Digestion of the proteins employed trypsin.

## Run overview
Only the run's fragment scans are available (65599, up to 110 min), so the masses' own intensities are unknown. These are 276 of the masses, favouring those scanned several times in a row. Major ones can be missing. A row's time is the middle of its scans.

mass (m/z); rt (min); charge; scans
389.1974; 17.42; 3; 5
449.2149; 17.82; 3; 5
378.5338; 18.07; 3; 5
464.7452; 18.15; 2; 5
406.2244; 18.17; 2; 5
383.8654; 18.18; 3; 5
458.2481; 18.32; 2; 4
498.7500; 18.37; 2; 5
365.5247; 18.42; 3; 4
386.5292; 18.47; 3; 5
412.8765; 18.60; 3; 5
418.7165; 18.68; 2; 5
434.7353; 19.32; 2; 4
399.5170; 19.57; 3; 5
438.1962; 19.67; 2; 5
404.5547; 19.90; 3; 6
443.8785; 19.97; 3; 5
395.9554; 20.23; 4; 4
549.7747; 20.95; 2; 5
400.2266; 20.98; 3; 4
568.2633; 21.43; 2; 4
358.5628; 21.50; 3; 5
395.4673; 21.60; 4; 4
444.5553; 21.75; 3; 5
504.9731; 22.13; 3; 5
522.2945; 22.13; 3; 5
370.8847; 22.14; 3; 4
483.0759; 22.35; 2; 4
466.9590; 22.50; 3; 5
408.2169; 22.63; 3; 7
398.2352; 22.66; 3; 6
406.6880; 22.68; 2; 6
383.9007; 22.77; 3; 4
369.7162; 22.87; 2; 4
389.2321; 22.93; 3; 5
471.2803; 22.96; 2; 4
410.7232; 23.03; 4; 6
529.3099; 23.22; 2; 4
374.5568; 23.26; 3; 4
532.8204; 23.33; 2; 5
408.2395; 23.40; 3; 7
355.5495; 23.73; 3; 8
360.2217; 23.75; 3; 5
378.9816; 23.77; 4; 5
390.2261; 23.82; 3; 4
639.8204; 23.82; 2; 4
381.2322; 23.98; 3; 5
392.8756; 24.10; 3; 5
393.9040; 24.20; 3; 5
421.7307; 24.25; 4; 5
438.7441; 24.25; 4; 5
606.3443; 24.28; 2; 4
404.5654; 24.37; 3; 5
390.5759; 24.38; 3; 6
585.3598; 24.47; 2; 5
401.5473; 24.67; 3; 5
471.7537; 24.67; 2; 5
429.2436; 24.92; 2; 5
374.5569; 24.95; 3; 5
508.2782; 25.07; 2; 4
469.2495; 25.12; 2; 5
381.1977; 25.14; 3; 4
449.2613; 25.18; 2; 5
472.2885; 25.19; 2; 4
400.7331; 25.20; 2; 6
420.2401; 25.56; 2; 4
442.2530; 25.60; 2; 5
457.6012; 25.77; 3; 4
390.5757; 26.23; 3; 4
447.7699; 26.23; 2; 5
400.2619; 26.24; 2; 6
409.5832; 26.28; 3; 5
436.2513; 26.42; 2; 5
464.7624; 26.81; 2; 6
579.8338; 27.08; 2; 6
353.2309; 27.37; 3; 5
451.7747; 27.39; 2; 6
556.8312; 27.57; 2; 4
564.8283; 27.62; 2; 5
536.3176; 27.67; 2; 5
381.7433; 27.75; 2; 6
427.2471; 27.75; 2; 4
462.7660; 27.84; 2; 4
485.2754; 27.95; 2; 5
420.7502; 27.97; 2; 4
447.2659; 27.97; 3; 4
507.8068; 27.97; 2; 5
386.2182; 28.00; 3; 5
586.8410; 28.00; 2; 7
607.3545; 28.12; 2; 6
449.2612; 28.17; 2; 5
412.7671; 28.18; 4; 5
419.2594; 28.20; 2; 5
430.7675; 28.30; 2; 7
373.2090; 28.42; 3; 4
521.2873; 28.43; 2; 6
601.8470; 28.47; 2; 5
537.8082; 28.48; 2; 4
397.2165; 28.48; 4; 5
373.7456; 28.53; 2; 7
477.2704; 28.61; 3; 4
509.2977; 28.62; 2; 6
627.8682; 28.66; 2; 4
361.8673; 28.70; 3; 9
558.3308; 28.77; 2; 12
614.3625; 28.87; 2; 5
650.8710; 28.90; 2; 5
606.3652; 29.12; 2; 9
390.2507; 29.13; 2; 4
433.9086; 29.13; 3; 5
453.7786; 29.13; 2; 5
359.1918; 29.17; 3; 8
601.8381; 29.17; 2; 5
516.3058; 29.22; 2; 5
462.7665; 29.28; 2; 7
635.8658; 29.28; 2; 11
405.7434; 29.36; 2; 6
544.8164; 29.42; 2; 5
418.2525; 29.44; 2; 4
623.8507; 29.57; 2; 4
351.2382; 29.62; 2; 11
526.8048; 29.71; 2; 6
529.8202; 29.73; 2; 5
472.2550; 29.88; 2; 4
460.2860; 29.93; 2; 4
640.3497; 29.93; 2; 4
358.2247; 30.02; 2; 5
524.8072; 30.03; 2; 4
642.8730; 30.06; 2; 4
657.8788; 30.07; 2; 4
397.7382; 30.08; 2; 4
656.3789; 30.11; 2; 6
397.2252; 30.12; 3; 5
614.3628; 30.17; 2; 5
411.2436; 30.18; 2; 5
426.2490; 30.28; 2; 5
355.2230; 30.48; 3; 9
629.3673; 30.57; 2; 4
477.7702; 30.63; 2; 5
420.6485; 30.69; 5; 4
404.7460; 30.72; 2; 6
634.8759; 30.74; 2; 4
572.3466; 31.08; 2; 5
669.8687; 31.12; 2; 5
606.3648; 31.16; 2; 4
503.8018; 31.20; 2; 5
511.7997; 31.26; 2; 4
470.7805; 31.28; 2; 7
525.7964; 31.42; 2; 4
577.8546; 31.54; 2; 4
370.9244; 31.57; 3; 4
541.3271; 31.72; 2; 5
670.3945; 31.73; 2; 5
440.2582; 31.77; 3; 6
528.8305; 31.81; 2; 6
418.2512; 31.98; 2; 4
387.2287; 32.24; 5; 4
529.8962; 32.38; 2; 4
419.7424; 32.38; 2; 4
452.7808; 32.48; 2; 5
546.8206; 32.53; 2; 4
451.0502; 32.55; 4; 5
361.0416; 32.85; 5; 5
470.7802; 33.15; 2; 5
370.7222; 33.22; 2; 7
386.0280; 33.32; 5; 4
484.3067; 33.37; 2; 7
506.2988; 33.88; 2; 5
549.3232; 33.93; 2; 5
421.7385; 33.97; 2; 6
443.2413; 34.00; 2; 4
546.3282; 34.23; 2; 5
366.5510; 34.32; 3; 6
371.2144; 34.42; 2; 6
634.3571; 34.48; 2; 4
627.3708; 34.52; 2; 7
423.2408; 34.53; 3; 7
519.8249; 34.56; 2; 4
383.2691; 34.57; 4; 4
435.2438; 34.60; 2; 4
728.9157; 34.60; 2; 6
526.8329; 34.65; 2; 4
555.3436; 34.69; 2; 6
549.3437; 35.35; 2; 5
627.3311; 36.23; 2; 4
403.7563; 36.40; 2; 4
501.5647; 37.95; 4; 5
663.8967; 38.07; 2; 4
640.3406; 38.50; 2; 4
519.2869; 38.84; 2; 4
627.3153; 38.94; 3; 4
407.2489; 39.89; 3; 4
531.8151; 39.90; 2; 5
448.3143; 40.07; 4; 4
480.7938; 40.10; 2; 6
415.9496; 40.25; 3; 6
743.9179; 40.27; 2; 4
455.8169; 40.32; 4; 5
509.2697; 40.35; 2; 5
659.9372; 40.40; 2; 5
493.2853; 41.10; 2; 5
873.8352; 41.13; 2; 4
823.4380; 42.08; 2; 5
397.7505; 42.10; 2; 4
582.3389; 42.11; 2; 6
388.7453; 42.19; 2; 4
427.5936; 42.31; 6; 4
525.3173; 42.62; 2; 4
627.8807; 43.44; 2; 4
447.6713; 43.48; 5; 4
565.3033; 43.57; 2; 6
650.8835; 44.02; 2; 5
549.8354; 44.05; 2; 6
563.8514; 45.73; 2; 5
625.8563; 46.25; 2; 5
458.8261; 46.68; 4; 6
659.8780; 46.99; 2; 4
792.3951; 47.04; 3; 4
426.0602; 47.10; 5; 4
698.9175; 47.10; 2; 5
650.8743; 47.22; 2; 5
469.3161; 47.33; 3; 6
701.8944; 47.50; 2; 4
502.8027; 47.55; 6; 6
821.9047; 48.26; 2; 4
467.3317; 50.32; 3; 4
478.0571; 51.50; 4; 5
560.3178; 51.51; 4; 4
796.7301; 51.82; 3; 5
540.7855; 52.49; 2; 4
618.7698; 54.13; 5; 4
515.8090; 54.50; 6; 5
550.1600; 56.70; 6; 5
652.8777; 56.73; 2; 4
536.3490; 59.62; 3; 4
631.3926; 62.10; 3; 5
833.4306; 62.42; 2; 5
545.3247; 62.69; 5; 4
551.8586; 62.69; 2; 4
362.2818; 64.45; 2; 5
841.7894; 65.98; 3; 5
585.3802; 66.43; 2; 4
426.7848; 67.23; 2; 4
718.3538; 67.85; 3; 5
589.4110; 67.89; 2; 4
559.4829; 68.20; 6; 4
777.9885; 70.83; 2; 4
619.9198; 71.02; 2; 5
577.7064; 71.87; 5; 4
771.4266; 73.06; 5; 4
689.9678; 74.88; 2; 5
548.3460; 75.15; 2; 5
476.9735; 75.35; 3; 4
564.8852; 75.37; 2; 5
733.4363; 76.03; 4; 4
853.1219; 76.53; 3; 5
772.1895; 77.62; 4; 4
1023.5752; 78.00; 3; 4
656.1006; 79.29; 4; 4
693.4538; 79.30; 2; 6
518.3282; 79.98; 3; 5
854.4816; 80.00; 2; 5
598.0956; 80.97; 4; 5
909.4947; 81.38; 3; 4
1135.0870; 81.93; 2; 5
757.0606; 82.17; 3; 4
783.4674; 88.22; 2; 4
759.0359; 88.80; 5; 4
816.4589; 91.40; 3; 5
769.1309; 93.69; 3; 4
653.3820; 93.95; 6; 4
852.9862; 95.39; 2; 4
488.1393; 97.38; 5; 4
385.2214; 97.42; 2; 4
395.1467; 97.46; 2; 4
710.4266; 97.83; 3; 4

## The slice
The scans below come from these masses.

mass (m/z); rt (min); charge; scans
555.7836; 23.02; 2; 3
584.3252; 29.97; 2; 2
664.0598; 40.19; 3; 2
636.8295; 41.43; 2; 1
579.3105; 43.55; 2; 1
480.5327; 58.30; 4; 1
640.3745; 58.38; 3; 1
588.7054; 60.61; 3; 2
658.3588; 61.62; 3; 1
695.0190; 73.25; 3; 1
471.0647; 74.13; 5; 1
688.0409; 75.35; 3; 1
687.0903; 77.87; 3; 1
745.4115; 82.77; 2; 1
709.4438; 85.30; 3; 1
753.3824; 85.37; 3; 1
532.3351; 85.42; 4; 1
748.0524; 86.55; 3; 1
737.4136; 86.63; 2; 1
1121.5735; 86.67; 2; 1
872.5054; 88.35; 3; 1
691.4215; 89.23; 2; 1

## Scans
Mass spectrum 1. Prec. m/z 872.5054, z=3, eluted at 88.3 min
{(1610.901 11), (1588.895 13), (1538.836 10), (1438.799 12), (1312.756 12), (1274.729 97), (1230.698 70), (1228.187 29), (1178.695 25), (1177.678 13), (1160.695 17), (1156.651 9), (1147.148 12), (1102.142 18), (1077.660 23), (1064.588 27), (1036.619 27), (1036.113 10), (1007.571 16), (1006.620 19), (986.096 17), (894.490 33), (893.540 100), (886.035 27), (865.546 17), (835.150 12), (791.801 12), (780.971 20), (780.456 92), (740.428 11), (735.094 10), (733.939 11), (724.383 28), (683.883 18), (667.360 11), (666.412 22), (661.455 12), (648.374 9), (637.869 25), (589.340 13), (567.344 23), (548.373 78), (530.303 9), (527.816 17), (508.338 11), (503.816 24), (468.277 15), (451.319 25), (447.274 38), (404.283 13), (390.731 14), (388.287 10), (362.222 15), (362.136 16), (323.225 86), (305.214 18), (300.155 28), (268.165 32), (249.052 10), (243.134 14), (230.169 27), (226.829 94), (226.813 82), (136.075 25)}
Labelled peaks: [(530.303, "y_5+"), (667.360, "y_6+ +H"), (724.383, "y_7+ +G"), (894.490, "y_9+ +GI"), (1007.571, "y_10+ +L"), (1064.588, "y_11+ +G"), (1177.678, "y_12+ +L"), (589.340, "y_12++"), (1274.729, "y_13+ +P"), (637.869, "y_13++"), (1538.836, "y_15+ +TY"), (468.277, "b_1+ +(tmtpro)-Y"), (567.344, "b_2+ +V"), (666.412, "b_3+ +V"), (780.456, "b_5+ +GG"), (893.540, "b_6+ +I"), (1006.620, "b_7+ +L"), (1077.660, "b_8+ +A"), (1178.695, "b_9+ +T"), (1160.695, "b_9-H2O+"), (865.546, "a_6+"), (268.165, "PLG internal"), (136.075, "immonium Y"), (305.214, "whole tag")]
First choice: (tmtpro)-YVVGGILATYPLGLGIGHAVQGR - 0.99

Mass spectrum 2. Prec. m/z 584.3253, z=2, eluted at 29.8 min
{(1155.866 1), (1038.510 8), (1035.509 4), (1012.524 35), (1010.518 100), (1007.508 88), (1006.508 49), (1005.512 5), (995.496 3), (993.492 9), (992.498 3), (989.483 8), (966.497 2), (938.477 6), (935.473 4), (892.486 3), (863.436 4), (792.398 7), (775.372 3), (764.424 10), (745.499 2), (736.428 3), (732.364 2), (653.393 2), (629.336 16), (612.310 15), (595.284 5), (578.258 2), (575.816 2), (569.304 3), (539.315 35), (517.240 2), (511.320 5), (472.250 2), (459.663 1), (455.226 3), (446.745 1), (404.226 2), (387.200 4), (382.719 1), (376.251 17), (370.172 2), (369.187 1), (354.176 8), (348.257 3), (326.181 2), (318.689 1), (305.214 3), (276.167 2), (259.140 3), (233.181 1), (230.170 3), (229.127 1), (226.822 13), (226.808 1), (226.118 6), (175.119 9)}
Labelled peaks: [(175.119, "y_1+ +R"), (276.167, "y_2+ +T"), (404.226, "y_3+ +Q"), (629.336, "y_5+ +PQ"), (792.398, "y_6+ +Y"), (376.251, "b_1+ +(tmtpro)-A"), (539.315, "b_2+ +Y"), (764.424, "b_4+ +PQ"), (892.486, "b_5+ +Q"), (259.140, "y_2-NH3+"), (387.200, "y_3-NH3+"), (612.310, "y_5-NH3+"), (775.372, "y_6-NH3+"), (348.257, "a_1+"), (511.320, "a_2+"), (736.428, "a_4+"), (575.816, "precursor-NH3++"), (354.176, "PQQ internal"), (455.226, "PQQT internal"), (517.240, "YPQQ internal"), (305.214, "whole tag")]
First choice: (tmtpro)-AYPQQTR - 0.99

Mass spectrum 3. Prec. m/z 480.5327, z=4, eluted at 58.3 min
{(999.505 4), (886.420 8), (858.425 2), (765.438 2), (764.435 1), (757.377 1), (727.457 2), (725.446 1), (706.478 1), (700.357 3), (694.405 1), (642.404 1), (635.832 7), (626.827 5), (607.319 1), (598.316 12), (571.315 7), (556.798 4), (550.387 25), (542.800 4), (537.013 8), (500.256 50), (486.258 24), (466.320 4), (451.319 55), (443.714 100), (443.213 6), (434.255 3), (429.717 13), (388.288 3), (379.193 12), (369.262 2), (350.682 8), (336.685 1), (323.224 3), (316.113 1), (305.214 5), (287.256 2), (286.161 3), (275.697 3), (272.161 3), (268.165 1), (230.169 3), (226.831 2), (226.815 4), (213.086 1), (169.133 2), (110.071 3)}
Labelled peaks: [(451.319, "y_1+ +K(tmtpro)"), (550.387, "y_2+ +V"), (275.697, "y_2++"), (706.478, "y_4+ +GV"), (434.255, "b_1+ +(tmtpro)-E"), (571.315, "b_2+ +H"), (286.161, "b_2++"), (700.357, "b_3+ +E"), (350.682, "b_3++"), (757.377, "b_4+ +G"), (379.193, "b_4++"), (886.420, "b_5+ +E"), (443.714, "b_5++"), (999.505, "b_6+ +I"), (500.256, "b_6++"), (556.798, "b_7++ +I"), (607.319, "b_8++ +T"), (635.832, "b_9++ +G"), (598.316, "b_8-H2O++"), (626.827, "b_9-H2O++"), (858.425, "a_5+"), (272.161, "ITG internal"), (316.113, "EGE internal"), (110.071, "immonium H"), (305.214, "whole tag")]
First choice: (tmtpro)-EHEGEIITGVVK(tmtpro) - 0.99

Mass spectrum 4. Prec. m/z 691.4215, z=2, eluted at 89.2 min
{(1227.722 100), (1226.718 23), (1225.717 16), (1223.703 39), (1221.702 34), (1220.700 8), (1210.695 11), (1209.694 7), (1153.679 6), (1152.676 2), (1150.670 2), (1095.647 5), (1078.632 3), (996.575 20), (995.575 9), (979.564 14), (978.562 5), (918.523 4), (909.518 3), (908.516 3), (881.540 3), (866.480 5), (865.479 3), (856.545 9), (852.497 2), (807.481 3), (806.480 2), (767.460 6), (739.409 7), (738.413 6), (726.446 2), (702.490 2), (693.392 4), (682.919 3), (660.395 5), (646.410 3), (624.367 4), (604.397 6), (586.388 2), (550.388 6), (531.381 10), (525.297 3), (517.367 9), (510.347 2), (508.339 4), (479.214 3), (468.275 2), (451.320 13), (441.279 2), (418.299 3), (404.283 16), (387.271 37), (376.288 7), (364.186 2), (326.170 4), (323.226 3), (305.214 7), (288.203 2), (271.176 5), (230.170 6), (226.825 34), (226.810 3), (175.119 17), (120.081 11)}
Labelled peaks: [(175.119, "y_1+ +R"), (288.203, "y_2+ +L"), (387.271, "y_3+ +V"), (865.479, "y_7+"), (978.562, "y_8+ +L"), (404.283, "b_1+ +(tmtpro)-V"), (517.367, "b_2+ +L"), (604.397, "b_3+ +S"), (767.460, "b_4+ +Y"), (995.575, "b_6+ +LD"), (271.176, "y_2-NH3+"), (586.388, "b_3-H2O+"), (376.288, "a_1+"), (364.186, "LSY internal"), (479.214, "SYLD internal"), (305.214, "whole tag")]
First choice: (tmtpro)-VLSYLDVLR - 0.99

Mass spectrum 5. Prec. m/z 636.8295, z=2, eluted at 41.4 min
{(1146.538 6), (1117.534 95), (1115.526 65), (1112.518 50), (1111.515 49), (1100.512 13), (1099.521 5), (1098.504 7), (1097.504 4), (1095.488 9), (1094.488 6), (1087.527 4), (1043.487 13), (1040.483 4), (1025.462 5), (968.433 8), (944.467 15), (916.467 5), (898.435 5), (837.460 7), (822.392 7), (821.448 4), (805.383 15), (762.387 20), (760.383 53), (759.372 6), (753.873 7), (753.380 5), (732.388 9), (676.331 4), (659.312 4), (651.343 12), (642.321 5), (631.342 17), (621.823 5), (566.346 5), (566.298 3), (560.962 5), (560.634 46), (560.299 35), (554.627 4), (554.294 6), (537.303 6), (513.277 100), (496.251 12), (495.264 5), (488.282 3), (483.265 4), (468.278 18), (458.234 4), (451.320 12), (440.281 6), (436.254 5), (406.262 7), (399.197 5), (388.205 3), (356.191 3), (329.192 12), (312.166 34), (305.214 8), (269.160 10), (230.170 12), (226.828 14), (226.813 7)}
Labelled peaks: [(329.192, "y_3+ +PGR"), (513.277, "y_5+ +PS"), (642.321, "y_6+ +E"), (805.383, "y_7+ +Y"), (468.278, "b_1+ +(tmtpro)-Y"), (631.342, "b_2+ +Y"), (760.383, "b_3+ +E"), (944.467, "b_5+ +PS"), (312.166, "y_3-NH3+"), (399.197, "y_4-NH3+"), (495.264, "y_5-H2O+"), (496.251, "y_5-NH3+"), (440.281, "a_1+"), (732.388, "a_3+"), (916.467, "a_5+"), (305.214, "whole tag")]
First choice: (tmtpro)-YYEPSPGR - 0.95

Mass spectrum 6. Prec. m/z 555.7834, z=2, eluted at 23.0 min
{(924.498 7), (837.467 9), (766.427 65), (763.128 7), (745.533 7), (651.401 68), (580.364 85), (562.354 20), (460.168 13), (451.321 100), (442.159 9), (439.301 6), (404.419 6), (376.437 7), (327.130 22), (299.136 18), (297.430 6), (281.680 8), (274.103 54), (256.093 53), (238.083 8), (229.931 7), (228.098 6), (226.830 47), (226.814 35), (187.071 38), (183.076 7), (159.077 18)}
Labelled peaks: [(451.321, "y_1+ +K(tmtpro)"), (580.364, "y_2+ +E"), (651.401, "y_3+ +A"), (766.427, "y_4+ +D"), (837.467, "y_5+ +A"), (924.498, "y_6+ +S"), (187.071, "b_2+ +AD"), (274.103, "b_3+ +S"), (460.168, "b_5+ +AD"), (562.354, "y_2-H2O+"), (256.093, "b_3-H2O+"), (327.130, "b_4-H2O+"), (442.159, "b_5-H2O+"), (159.077, "a_2+")]
First choice: ADSADAEK(tmtpro) - 0.99

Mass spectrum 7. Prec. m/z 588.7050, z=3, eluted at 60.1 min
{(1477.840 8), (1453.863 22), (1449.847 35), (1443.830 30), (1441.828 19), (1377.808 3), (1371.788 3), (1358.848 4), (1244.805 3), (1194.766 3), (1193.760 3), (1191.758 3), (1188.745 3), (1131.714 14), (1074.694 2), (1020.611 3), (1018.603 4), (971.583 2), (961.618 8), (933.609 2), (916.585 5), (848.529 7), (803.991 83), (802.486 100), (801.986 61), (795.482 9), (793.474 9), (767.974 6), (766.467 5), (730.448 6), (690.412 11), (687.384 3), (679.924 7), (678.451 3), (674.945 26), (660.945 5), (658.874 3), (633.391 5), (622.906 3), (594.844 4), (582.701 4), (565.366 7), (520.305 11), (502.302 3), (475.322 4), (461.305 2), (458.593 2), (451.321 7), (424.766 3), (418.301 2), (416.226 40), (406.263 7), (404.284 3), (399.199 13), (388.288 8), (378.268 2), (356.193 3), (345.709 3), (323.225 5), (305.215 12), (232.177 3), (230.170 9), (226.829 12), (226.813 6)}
Labelled peaks: [(416.226, "y_4+"), (848.529, "y_5+ +K(tmtpro)"), (424.766, "y_5++"), (961.618, "y_6+ +L"), (1074.694, "y_7+ +L"), (1131.714, "y_8+ +G"), (1244.805, "y_9+ +L"), (622.906, "y_9++"), (1358.848, "y_10+ +N"), (679.924, "y_10++"), (406.263, "b_1+ +(tmtpro)-T"), (520.305, "b_2+ +N"), (633.391, "b_3+ +L"), (690.412, "b_4+ +G"), (916.585, "b_6+ +LL"), (674.945, "b_7++ +K(tmtpro)"), (399.199, "y_4-NH3+"), (378.268, "a_1+"), (582.701, "precursor-H2O+++"), (305.215, "whole tag")]
First choice: (tmtpro)-TNLGLLK(tmtpro)PGSR - 0.99

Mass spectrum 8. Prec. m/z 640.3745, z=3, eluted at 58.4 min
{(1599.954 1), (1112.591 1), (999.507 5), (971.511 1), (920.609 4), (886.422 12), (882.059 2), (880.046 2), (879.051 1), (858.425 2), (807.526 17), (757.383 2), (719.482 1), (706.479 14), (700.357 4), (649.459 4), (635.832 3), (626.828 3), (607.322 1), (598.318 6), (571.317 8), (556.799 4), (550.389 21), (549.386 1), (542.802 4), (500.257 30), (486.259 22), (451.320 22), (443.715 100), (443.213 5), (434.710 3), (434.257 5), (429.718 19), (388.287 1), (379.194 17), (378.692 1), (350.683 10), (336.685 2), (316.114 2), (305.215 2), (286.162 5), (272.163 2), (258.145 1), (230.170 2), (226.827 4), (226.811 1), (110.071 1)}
Same neutral mass as scan 3, in a different charge state and at about the same time. Shared peaks include scan 3's b_6+, b_6++, b_7++, b_8++, b_9++, y_1+, y_2+ and y_4+.
Labelled peaks: [(451.320, "y_1+ +K(tmtpro)"), (550.389, "y_2+ +V"), (649.459, "y_3+ +V"), (706.479, "y_4+ +G"), (807.526, "y_5+ +T"), (920.609, "y_6+ +I"), (434.257, "b_1+ +(tmtpro)-E"), (571.317, "b_2+ +H"), (286.162, "b_2++"), (700.357, "b_3+ +E"), (350.683, "b_3++"), (757.383, "b_4+ +G"), (379.194, "b_4++"), (886.422, "b_5+ +E"), (443.715, "b_5++"), (999.507, "b_6+ +I"), (500.257, "b_6++"), (1112.591, "b_7+ +I"), (556.799, "b_7++"), (607.322, "b_8++ +T"), (635.832, "b_9++ +G"), (434.710, "b_5-H2O++"), (598.318, "b_8-H2O++"), (626.828, "b_9-H2O++"), (858.425, "a_5+"), (971.511, "a_6+"), (258.145, "TGV internal"), (272.163, "ITG internal"), (316.114, "EGE internal"), (110.071, "immonium H"), (305.215, "whole tag")]
First choice: (tmtpro)-EHEGEIITGVVK(tmtpro) - 0.99

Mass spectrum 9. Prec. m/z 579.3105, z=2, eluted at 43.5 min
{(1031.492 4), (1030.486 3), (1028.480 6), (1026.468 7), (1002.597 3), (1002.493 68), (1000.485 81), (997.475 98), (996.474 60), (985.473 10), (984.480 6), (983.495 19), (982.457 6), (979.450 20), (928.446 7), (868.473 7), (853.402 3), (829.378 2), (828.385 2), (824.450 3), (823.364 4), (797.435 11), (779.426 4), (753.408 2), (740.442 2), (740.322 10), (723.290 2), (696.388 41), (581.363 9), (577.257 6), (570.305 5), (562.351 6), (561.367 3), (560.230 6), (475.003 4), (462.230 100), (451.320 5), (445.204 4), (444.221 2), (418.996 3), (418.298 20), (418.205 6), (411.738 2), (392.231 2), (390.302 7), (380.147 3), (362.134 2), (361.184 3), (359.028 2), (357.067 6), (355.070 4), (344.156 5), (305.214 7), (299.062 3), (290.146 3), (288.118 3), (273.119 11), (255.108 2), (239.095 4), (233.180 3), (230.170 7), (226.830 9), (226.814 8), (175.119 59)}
Labelled peaks: [(175.119, "y_1+ +R"), (290.146, "y_2+ +D"), (361.184, "y_3+ +A"), (462.230, "y_4+ +T"), (577.257, "y_5+ +D"), (740.322, "y_6+ +Y"), (418.298, "b_1+ +(tmtpro)-L"), (581.363, "b_2+ +Y"), (696.388, "b_3+ +D"), (797.435, "b_4+ +T"), (868.473, "b_5+ +A"), (983.495, "b_6+ +D"), (273.119, "y_2-NH3+"), (344.156, "y_3-NH3+"), (444.221, "y_4-H2O+"), (445.204, "y_4-NH3+"), (560.230, "y_5-NH3+"), (723.290, "y_6-NH3+"), (779.426, "b_4-H2O+"), (390.302, "a_1+"), (570.305, "precursor-H2O++"), (288.118, "DTA internal"), (362.134, "YDT-H2O internal"), (380.147, "YDT internal"), (305.214, "whole tag")]
First choice: (tmtpro)-LYDTADR - 0.99

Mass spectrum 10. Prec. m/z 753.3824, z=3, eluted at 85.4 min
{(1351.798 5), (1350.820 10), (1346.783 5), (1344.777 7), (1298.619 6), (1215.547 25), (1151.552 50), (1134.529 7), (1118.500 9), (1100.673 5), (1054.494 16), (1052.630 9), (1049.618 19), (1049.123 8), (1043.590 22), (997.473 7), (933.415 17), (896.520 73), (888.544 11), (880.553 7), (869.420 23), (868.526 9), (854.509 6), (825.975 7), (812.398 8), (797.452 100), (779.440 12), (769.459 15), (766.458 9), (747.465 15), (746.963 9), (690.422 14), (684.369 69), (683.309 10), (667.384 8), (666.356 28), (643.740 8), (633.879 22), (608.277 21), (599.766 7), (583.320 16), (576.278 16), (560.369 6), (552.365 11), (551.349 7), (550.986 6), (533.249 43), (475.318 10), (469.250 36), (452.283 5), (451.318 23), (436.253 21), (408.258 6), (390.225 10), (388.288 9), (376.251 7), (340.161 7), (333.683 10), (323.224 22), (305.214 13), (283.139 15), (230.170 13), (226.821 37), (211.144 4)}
Labelled peaks: [(533.249, "y_5+"), (933.415, "y_9+"), (1118.500, "y_11+ +GQ"), (1215.547, "y_12+ +P"), (608.277, "y_12++"), (436.253, "b_1+ +(tmtpro)-M"), (583.320, "b_2+ +F"), (684.369, "b_3+ +T"), (797.452, "b_4+ +L"), (896.520, "b_5+ +V"), (1043.590, "b_6+ +F"), (469.250, "y_5-CH4SO+"), (812.398, "y_8-CH4SO+"), (869.420, "y_9-CH4SO+"), (997.473, "y_10-CH4SO+"), (1054.494, "y_11-CH4SO+"), (1151.552, "y_12-CH4SO+"), (576.278, "y_12-CH4SO++"), (599.766, "y_12-NH3++"), (1298.619, "y_13-CH4SO+"), (666.356, "b_3-H2O+"), (779.440, "b_4-H2O+"), (408.258, "a_1+"), (769.459, "a_4+"), (868.526, "a_5+"), (283.139, "PGQ internal"), (340.161, "PGQG internal"), (305.214, "whole tag")]
First choice: (tmtpro)-MFTLVFPGQGSQQPGM(ox)GR - 0.99

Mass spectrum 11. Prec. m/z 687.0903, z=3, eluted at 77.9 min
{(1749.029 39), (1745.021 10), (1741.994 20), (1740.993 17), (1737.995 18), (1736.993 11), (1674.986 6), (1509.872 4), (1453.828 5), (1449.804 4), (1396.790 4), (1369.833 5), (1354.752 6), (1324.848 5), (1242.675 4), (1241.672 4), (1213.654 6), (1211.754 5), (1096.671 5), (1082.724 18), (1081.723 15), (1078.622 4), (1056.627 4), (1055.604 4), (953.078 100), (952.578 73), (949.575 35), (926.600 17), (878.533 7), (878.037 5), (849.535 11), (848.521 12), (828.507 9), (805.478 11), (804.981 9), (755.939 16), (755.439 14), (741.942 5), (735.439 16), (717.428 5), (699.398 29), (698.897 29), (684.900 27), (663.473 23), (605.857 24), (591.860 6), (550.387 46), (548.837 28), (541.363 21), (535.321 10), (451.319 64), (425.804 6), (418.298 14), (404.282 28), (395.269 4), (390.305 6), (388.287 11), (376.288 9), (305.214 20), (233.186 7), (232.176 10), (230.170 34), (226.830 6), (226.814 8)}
Labelled peaks: [(451.319, "y_1+ +K(tmtpro)"), (550.387, "y_2+ +V"), (663.473, "y_3+ +I"), (1078.622, "y_6+ +DNW"), (418.298, "b_1+ +(tmtpro)-L"), (425.804, "b_2++ +K(tmtpro)"), (1096.671, "b_4+ +MD"), (548.837, "b_4++"), (605.857, "b_5++ +N"), (1396.790, "b_6+ +W"), (698.897, "b_6++"), (1509.872, "b_7+ +I"), (755.439, "b_7++"), (804.981, "b_8++ +V"), (390.305, "a_1+"), (305.214, "whole tag"), (699.398, "b_6++ 13C"), (755.939, "b_7++ 13C"), (805.478, "b_8++ 13C")]
First choice: (tmtpro)-LK(tmtpro)MDNWIVK(tmtpro) - 0.99

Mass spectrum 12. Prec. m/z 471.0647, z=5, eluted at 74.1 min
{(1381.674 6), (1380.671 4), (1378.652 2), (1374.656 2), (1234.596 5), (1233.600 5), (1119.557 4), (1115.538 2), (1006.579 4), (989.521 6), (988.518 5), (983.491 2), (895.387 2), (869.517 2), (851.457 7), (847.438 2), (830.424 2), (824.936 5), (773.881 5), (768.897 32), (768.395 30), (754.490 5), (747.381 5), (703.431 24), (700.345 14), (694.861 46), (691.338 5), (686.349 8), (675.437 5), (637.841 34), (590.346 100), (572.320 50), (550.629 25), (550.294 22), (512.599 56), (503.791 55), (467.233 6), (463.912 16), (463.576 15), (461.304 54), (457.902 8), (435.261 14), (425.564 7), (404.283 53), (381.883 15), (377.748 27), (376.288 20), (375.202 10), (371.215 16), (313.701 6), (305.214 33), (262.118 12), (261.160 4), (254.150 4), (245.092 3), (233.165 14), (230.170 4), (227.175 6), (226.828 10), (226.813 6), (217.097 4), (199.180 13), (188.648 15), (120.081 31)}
Labelled peaks: [(754.490, "y_3+ +FK(tmtpro)R"), (377.748, "y_3++"), (869.517, "y_4+ +D"), (435.261, "y_4++"), (1006.579, "y_5+ +H"), (503.791, "y_5++"), (572.320, "y_6++ +H"), (381.883, "y_6+++"), (637.841, "y_7++ +M"), (425.564, "y_7+++"), (694.861, "y_8++ +N"), (463.576, "y_8+++"), (768.395, "y_9++ +F"), (512.599, "y_9+++"), (824.936, "y_10++ +L"), (550.294, "y_10+++"), (404.283, "b_1+ +(tmtpro)-V"), (461.304, "b_2+ +G"), (590.346, "b_3+ +E"), (703.431, "b_4+ +L"), (686.349, "y_8-NH3++"), (376.288, "a_1+"), (675.437, "a_4+"), (199.180, "LL-CO internal"), (227.175, "LL internal"), (233.165, "LF-CO internal"), (261.160, "LF internal"), (262.118, "FN internal"), (375.202, "LFN internal"), (120.081, "immonium F"), (305.214, "whole tag"), (463.912, "y_8+++ 13C"), (550.629, "y_10+++ 13C"), (768.897, "y_9++ 13C")]
First choice: (tmtpro)-VGELLFNMHHDFK(tmtpro)R - 0.99

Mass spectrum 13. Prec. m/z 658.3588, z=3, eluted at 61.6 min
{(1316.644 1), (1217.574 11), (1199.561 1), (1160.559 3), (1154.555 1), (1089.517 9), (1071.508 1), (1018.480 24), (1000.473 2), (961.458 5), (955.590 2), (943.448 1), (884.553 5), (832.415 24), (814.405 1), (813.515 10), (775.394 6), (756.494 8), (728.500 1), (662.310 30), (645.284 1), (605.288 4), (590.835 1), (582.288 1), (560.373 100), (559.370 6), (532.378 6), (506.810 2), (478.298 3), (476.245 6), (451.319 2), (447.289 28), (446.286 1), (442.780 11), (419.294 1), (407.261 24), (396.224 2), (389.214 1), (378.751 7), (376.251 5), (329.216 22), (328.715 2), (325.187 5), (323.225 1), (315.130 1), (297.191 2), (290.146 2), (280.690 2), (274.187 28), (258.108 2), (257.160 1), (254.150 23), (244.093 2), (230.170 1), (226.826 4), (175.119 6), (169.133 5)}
Labelled peaks: [(175.119, "y_1+ +R"), (274.187, "y_2+ +V"), (389.214, "y_3+ +D"), (476.245, "y_4+ +S"), (605.288, "y_5+ +E"), (662.310, "y_6+ +G"), (775.394, "y_7+ +I"), (832.415, "y_8+ +G"), (961.458, "y_9+ +E"), (1018.480, "y_10+ +G"), (1089.517, "y_11+ +A"), (1160.559, "y_12+ +A"), (1217.574, "y_13+ +G"), (1316.644, "y_14+ +V"), (376.251, "b_1+ +(tmtpro)-A"), (447.289, "b_2+ +A"), (560.373, "b_3+ +I"), (756.494, "b_5+ +PV"), (813.515, "b_6+ +G"), (884.553, "b_7+ +A"), (955.590, "b_8+ +A"), (257.160, "y_2-NH3+"), (645.284, "y_6-NH3+"), (814.405, "y_8-H2O+"), (943.448, "y_9-H2O+"), (1000.473, "y_10-H2O+"), (1071.508, "y_11-H2O+"), (1199.561, "y_13-H2O+"), (419.294, "a_2+"), (532.378, "a_3+"), (728.500, "a_5+"), (244.093, "GEG internal"), (254.150, "PVG internal"), (258.108, "AGE internal"), (315.130, "AGEG internal"), (325.187, "PVGA internal"), (396.224, "PVGAA internal")]
First choice: (tmtpro)-AAIPVGAAGEGIGESDVR - 0.99

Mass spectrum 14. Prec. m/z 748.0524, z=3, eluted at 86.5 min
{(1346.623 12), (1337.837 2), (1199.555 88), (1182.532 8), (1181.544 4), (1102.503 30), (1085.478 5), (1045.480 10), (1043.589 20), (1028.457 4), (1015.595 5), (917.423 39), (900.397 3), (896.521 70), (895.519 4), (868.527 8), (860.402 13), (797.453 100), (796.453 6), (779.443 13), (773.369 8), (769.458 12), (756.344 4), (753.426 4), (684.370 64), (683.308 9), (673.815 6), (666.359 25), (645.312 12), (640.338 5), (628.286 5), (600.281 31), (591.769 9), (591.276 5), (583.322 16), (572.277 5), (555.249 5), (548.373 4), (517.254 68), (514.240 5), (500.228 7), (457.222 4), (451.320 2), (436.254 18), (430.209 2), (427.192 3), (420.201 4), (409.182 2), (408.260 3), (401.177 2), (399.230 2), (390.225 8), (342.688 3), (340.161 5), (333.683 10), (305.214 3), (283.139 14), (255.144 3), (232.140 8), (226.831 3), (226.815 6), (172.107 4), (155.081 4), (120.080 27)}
Relative to scan 10, this peptide measures about 15.99 Da lighter. The peaks in common include scan 10's b_1+, b_2+, b_3+, b_4+, b_5+ and b_6+. Shifted by that mass, divided by the ion's charge: that scan's y_5+ to 517.254, y_9+ to 917.423, y_11+ to 1102.503, y_12+ to 1199.555, y_12++ to 600.281.
Labelled peaks: [(232.140, "y_2+ +GR"), (420.201, "y_4+ +GM"), (517.254, "y_5+ +P"), (645.312, "y_6+ +Q"), (773.369, "y_7+ +Q"), (860.402, "y_8+ +S"), (917.423, "y_9+ +G"), (1045.480, "y_10+ +Q"), (1102.503, "y_11+ +G"), (1199.555, "y_12+ +P"), (600.281, "y_12++"), (1346.623, "y_13+ +F"), (673.815, "y_13++"), (436.254, "b_1+ +(tmtpro)-M"), (583.322, "b_2+ +F"), (684.370, "b_3+ +T"), (797.453, "b_4+ +L"), (896.521, "b_5+ +V"), (1043.589, "b_6+ +F"), (500.228, "y_5-NH3+"), (628.286, "y_6-NH3+"), (756.344, "y_7-NH3+"), (900.397, "y_9-NH3+"), (1028.457, "y_10-NH3+"), (514.240, "y_10-H2O++"), (1085.478, "y_11-NH3+"), (1181.544, "y_12-H2O+"), (1182.532, "y_12-NH3+"), (591.276, "y_12-H2O++"), (591.769, "y_12-NH3++"), (666.359, "b_3-H2O+"), (779.443, "b_4-H2O+"), (408.260, "a_1+"), (769.458, "a_4+"), (868.527, "a_5+"), (1015.595, "a_6+"), (155.081, "PG internal"), (283.139, "PGQ internal"), (340.161, "PGQG internal"), (401.177, "QGSQ internal"), (427.192, "PGQGS internal"), (430.209, "FPGQ internal"), (555.249, "PGQGSQ internal"), (120.080, "immonium F"), (305.214, "whole tag")]
First choice: (tmtpro)-MFTLVFPGQGSQQPGMGR - 0.99

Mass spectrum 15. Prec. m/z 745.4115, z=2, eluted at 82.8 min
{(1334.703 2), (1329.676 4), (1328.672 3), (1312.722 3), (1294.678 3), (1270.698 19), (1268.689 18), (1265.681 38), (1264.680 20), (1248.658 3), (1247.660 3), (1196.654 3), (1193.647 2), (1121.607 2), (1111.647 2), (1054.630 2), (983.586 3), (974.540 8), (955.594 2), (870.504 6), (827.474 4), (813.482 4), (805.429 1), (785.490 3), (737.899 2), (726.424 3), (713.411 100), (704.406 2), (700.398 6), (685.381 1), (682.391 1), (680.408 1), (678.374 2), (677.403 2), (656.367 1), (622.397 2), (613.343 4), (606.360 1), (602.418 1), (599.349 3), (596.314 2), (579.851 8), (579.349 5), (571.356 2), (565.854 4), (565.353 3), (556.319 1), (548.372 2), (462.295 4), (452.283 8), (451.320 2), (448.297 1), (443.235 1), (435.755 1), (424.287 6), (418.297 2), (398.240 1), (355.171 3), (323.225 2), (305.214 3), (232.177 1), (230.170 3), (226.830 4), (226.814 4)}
Labelled peaks: [(452.283, "b_1+ +(tmtpro)-F"), (599.349, "b_2+ +F"), (700.398, "b_3+ +T"), (813.482, "b_4+ +I"), (870.504, "b_5+ +G"), (983.586, "b_6+ +L"), (1054.630, "b_7+ +A"), (1111.647, "b_8+ +G"), (443.235, "y_5-CH4SO+"), (556.319, "y_6-CH4SO+"), (613.343, "y_7-CH4SO+"), (726.424, "y_8-CH4SO+"), (827.474, "y_9-CH4SO+"), (974.540, "y_10-CH4SO+"), (682.391, "b_3-H2O+"), (424.287, "a_1+"), (571.356, "a_2+"), (785.490, "a_4+"), (955.594, "a_6+"), (713.411, "precursor-CH4SO++"), (305.214, "whole tag")]
First choice: (tmtpro)-FFTIGLAGGM(ox)R - 0.90

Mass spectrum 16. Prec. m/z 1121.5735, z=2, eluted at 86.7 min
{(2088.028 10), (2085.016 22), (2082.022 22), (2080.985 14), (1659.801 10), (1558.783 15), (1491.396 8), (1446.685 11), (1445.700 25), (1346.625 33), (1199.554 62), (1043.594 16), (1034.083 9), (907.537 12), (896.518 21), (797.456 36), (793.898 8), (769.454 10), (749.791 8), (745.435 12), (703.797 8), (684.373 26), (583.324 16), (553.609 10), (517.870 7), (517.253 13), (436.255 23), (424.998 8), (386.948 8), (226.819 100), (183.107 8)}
The same neutral mass as scan 14, at another charge and at about the same time. Shared peaks include scan 14's b_2+, b_3+, b_4+, b_5+, b_6+, y_5+, y_12+ and y_13+.
Labelled peaks: [(517.253, "y_5+"), (1199.554, "y_12+"), (1346.625, "y_13+ +F"), (1445.700, "y_14+ +V"), (1558.783, "y_15+ +L"), (436.255, "b_1+ +(tmtpro)-M"), (583.324, "b_2+ +F"), (684.373, "b_3+ +T"), (797.456, "b_4+ +L"), (896.518, "b_5+ +V"), (1043.594, "b_6+ +F")]
First choice: (tmtpro)-MFTLVFPGQGSQQPGMGR - 0.90

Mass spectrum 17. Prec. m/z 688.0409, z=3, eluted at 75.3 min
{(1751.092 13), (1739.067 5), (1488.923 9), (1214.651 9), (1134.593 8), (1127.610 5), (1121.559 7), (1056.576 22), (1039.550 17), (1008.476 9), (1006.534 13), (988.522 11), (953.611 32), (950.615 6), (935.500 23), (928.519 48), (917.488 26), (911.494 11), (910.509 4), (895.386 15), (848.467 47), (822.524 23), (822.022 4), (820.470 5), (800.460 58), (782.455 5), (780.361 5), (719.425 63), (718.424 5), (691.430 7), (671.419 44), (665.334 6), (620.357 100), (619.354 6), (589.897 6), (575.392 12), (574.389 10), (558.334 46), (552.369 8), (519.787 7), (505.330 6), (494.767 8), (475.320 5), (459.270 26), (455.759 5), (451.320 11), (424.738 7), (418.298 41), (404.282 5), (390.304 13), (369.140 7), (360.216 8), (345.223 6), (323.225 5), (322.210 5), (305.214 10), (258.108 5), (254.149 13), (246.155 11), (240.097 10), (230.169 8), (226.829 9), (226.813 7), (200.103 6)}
Labelled peaks: [(246.155, "y_2+ +AR"), (345.223, "y_3+ +V"), (459.270, "y_4+ +N"), (558.334, "y_5+ +V"), (671.419, "y_6+ +I"), (800.460, "y_7+ +E"), (928.519, "y_8+ +Q"), (1056.576, "y_9+ +Q"), (1127.610, "y_10+ +A"), (1214.651, "y_11+ +S"), (418.298, "b_1+ +(tmtpro)-L"), (505.330, "b_2+ +S"), (620.357, "b_3+ +D"), (719.425, "b_4+ +V"), (848.467, "b_5+ +E"), (935.500, "b_6+ +S"), (1006.534, "b_7+ +A"), (1134.593, "b_8+ +Q"), (782.455, "y_7-H2O+"), (910.509, "y_8-H2O+"), (911.494, "y_8-NH3+"), (455.759, "y_8-H2O++"), (1039.550, "y_9-NH3+"), (519.787, "y_9-H2O++"), (917.488, "b_6-H2O+"), (988.522, "b_7-H2O+"), (390.304, "a_1+"), (691.430, "a_4+"), (820.470, "a_5+"), (200.103, "AQ internal"), (240.097, "QE-H2O internal"), (258.108, "QE internal"), (305.214, "whole tag")]
First choice: (tmtpro)-LSDVESAQQEIVNVAR - 0.99

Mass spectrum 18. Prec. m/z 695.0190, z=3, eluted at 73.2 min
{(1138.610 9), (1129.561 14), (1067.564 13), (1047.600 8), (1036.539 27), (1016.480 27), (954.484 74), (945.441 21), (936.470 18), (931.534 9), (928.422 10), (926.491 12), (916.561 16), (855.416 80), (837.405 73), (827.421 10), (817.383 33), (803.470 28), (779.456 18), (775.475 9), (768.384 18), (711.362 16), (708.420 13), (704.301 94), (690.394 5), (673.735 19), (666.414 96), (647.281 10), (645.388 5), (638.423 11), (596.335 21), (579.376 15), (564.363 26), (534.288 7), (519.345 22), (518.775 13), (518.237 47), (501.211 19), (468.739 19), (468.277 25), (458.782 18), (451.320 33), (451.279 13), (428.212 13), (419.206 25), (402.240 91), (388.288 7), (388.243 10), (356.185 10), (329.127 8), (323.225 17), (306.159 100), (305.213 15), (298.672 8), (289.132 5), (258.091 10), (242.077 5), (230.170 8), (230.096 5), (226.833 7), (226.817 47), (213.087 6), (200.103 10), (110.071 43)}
Labelled peaks: [(306.159, "y_2+ +MR"), (518.237, "y_4+ +PD"), (647.281, "y_5+ +E"), (704.301, "y_6+ +G"), (817.383, "y_7+ +L"), (945.441, "y_8+ +Q"), (1016.480, "y_9+ +A"), (1129.561, "y_10+ +L"), (468.277, "b_1+ +(tmtpro)-Y"), (596.335, "b_2+ +Q"), (711.362, "b_3+ +D"), (768.384, "b_4+ +G"), (855.416, "b_5+ +S"), (954.484, "b_6+ +V"), (1067.564, "b_7+ +L"), (1138.610, "b_8+ +A"), (289.132, "y_2-NH3+"), (501.211, "y_4-NH3+"), (928.422, "y_8-NH3+"), (837.405, "b_5-H2O+"), (936.470, "b_6-H2O+"), (827.421, "a_5+"), (926.491, "a_6+"), (200.103, "AQ internal"), (213.087, "PD internal"), (428.212, "QLGE internal"), (305.213, "whole tag")]
First choice: (tmtpro)-YQDGSVLAQLGEPDMR - 0.99

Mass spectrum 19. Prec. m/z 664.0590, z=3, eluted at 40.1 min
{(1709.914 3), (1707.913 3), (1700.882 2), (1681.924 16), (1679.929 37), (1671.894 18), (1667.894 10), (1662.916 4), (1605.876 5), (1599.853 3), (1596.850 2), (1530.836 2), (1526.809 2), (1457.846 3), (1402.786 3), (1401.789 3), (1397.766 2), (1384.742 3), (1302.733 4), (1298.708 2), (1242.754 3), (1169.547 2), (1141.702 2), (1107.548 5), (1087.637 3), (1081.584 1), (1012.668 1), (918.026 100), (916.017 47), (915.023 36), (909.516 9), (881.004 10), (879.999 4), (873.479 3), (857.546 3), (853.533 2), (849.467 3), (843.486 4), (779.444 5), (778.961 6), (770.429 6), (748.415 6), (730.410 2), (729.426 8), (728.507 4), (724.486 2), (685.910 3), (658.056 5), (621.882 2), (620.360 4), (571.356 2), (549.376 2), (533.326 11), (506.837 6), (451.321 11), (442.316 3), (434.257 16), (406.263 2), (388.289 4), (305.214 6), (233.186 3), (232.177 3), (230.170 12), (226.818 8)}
Labelled peaks: [(451.321, "y_1+ +K(tmtpro)"), (442.316, "y_2++ +K(tmtpro)"), (1012.668, "y_3+ +E"), (506.837, "y_3++"), (1141.702, "y_4+ +E"), (571.356, "y_4++"), (1242.754, "y_5+ +T"), (621.882, "y_5++"), (685.910, "y_6++ +Q"), (1457.846, "y_7+ +S"), (729.426, "y_7++"), (778.961, "y_8++ +V"), (434.257, "b_1+ +(tmtpro)-E"), (533.326, "b_2+ +V"), (620.360, "b_3+ +S"), (748.415, "b_4+ +Q"), (849.467, "b_5+ +T"), (1107.548, "b_7+ +EE"), (770.429, "b_8++ +K(tmtpro)"), (730.410, "b_4-H2O+"), (406.263, "a_1+"), (658.056, "precursor-H2O+++"), (305.214, "whole tag")]
First choice: (tmtpro)-EVSQTEEK(tmtpro)K(tmtpro) - 0.99

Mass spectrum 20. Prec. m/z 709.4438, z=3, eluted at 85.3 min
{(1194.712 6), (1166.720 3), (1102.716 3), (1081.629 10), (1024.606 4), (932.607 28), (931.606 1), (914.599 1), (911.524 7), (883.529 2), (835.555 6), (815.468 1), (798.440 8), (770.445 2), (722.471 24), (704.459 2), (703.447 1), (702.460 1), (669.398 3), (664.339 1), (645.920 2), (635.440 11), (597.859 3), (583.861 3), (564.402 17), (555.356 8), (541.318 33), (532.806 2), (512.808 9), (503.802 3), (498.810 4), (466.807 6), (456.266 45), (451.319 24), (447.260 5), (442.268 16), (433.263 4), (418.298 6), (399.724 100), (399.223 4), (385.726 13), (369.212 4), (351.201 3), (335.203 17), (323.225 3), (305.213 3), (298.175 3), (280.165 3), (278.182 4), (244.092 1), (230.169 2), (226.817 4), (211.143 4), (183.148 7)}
Labelled peaks: [(451.319, "y_1+ +K(tmtpro)"), (564.402, "y_2+ +L"), (635.440, "y_3+ +A"), (722.471, "y_4+ +S"), (835.555, "y_5+ +L"), (932.607, "y_6+ +P"), (466.807, "y_6++"), (1102.716, "y_8+ +GL"), (418.298, "b_1+ +(tmtpro)-I"), (555.356, "b_2+ +H"), (278.182, "b_2++"), (669.398, "b_3+ +N"), (335.203, "b_3++"), (798.440, "b_4+ +E"), (399.724, "b_4++"), (911.524, "b_5+ +L"), (456.266, "b_5++"), (1024.606, "b_6+ +I"), (512.808, "b_6++"), (1081.629, "b_7+ +G"), (541.318, "b_7++"), (1194.712, "b_8+ +L"), (597.859, "b_8++"), (704.459, "y_4-H2O+"), (914.599, "y_6-H2O+"), (447.260, "b_5-H2O++"), (503.802, "b_6-H2O++"), (532.806, "b_7-NH3++"), (770.445, "a_4+"), (883.529, "a_5+"), (1166.720, "a_8+"), (183.148, "LP-CO internal"), (211.143, "LP internal"), (244.092, "NE internal"), (280.165, "PLS-H2O internal"), (298.175, "PLS internal"), (369.212, "PLSA internal"), (305.213, "whole tag")]
First choice: (tmtpro)-IHNELIGLPLSALK(tmtpro) - 0.99

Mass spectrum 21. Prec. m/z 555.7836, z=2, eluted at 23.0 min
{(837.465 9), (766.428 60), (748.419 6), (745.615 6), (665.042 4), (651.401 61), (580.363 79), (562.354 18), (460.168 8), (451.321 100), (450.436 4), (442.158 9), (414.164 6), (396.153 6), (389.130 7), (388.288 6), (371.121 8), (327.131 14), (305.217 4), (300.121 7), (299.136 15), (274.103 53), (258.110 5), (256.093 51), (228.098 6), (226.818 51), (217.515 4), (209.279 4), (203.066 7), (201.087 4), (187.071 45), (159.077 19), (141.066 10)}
Same precursor as scan 6 and at about the same time. Shared peaks include that scan's b_2+, b_3+, b_5+, y_1+, y_2+, y_3+, y_4+ and y_5+.
Labelled peaks: [(451.321, "y_1+ +K(tmtpro)"), (580.363, "y_2+ +E"), (651.401, "y_3+ +A"), (766.428, "y_4+ +D"), (837.465, "y_5+ +A"), (187.071, "b_2+ +AD"), (274.103, "b_3+ +S"), (460.168, "b_5+ +AD"), (562.354, "y_2-H2O+"), (748.419, "y_4-H2O+"), (256.093, "b_3-H2O+"), (327.131, "b_4-H2O+"), (442.158, "b_5-H2O+"), (159.077, "a_2+"), (201.087, "AE internal"), (203.066, "DS internal"), (258.110, "ADA internal"), (389.130, "DSAD internal"), (305.217, "whole tag")]
First choice: ADSADAEK(tmtpro) - 0.99

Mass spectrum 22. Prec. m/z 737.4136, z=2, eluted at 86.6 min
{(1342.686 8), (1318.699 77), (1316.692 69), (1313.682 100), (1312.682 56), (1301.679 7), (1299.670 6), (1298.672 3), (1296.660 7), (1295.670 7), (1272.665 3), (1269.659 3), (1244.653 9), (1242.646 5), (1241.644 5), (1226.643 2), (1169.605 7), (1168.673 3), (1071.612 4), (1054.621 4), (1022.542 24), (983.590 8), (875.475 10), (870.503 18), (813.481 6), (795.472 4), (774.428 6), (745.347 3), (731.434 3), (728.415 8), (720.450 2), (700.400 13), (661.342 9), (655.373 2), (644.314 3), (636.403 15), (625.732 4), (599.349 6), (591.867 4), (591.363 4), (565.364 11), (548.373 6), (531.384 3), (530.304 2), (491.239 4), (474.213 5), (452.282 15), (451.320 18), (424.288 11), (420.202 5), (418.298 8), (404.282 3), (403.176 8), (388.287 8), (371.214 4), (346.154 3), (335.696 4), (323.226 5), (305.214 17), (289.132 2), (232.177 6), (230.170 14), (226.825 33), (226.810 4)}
Compared with scan 15, this peptide measures about 16.00 Da lighter. The peaks in common include that scan's b_1+, b_2+, b_3+, b_4+, b_5+, b_6+ and b_7+.
Labelled peaks: [(420.202, "y_4+"), (491.239, "y_5+ +A"), (661.342, "y_7+ +GL"), (774.428, "y_8+ +I"), (875.475, "y_9+ +T"), (1022.542, "y_10+ +F"), (452.282, "b_1+ +(tmtpro)-F"), (599.349, "b_2+ +F"), (700.400, "b_3+ +T"), (813.481, "b_4+ +I"), (870.503, "b_5+ +G"), (983.590, "b_6+ +L"), (1054.621, "b_7+ +A"), (1168.673, "b_9+ +GG"), (289.132, "y_2-NH3+"), (346.154, "y_3-NH3+"), (403.176, "y_4-NH3+"), (474.213, "y_5-NH3+"), (644.314, "y_7-NH3+"), (795.472, "b_4-H2O+"), (424.288, "a_1+"), (728.415, "precursor-H2O++"), (305.214, "whole tag")]
First choice: (tmtpro)-FFTIGLAGGMR - 0.99

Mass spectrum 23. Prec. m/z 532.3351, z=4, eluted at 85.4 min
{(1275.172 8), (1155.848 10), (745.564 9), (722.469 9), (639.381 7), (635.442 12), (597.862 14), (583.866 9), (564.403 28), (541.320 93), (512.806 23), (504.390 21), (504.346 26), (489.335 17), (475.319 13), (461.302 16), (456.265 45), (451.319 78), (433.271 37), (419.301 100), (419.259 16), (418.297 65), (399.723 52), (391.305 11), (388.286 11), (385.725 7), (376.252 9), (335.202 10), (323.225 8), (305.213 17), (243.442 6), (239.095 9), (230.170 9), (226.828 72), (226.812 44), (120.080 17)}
The same neutral mass as scan 20, in a different charge state and at about the same time. Shared peaks include scan 20's b_5++, b_6++, b_7++, b_8++, y_1+, y_2+, y_3+ and y_4+.
Labelled peaks: [(451.319, "y_1+ +K(tmtpro)"), (564.403, "y_2+ +L"), (635.442, "y_3+ +A"), (722.469, "y_4+ +S"), (418.297, "b_1+ +(tmtpro)-I"), (335.202, "b_3++ +HN"), (399.723, "b_4++ +E"), (456.265, "b_5++ +L"), (512.806, "b_6++ +I"), (541.320, "b_7++ +G"), (597.862, "b_8++ +L"), (305.213, "whole tag")]
First choice: (tmtpro)-IHNELIGLPLSALK(tmtpro) - 0.99

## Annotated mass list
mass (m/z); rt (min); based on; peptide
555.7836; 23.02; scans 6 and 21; ADSADAEK(tmtpro)
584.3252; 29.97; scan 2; (tmtpro)-AYPQQTR
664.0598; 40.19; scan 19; (tmtpro)-EVSQTEEK(tmtpro)K(tmtpro)
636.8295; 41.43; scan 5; (tmtpro)-YYEPSPGR
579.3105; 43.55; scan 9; (tmtpro)-LYDTADR
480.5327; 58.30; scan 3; (tmtpro)-EHEGEIITGVVK(tmtpro)
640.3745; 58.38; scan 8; (tmtpro)-EHEGEIITGVVK(tmtpro)
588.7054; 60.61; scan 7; (tmtpro)-TNLGLLK(tmtpro)PGSR
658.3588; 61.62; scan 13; (tmtpro)-AAIPVGAAGEGIGESDVR
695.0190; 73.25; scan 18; (tmtpro)-YQDGSVLAQLGEPDMR
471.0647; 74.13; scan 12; (tmtpro)-VGELLFNMHHDFK(tmtpro)R
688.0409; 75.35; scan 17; (tmtpro)-LSDVESAQQEIVNVAR
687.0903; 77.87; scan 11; (tmtpro)-LK(tmtpro)MDNWIVK(tmtpro)
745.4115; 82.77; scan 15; (tmtpro)-FFTIGLAGGM(ox)R
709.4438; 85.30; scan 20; (tmtpro)-IHNELIGLPLSALK(tmtpro)
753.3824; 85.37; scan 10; (tmtpro)-MFTLVFPGQGSQQPGM(ox)GR
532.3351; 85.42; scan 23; (tmtpro)-IHNELIGLPLSALK(tmtpro)
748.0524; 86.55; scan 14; (tmtpro)-MFTLVFPGQGSQQPGMGR
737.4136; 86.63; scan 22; (tmtpro)-FFTIGLAGGMR
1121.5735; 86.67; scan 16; (tmtpro)-MFTLVFPGQGSQQPGMGR
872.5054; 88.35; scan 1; (tmtpro)-YVVGGILATYPLGLGIGHAVQGR
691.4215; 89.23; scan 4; (tmtpro)-VLSYLDVLR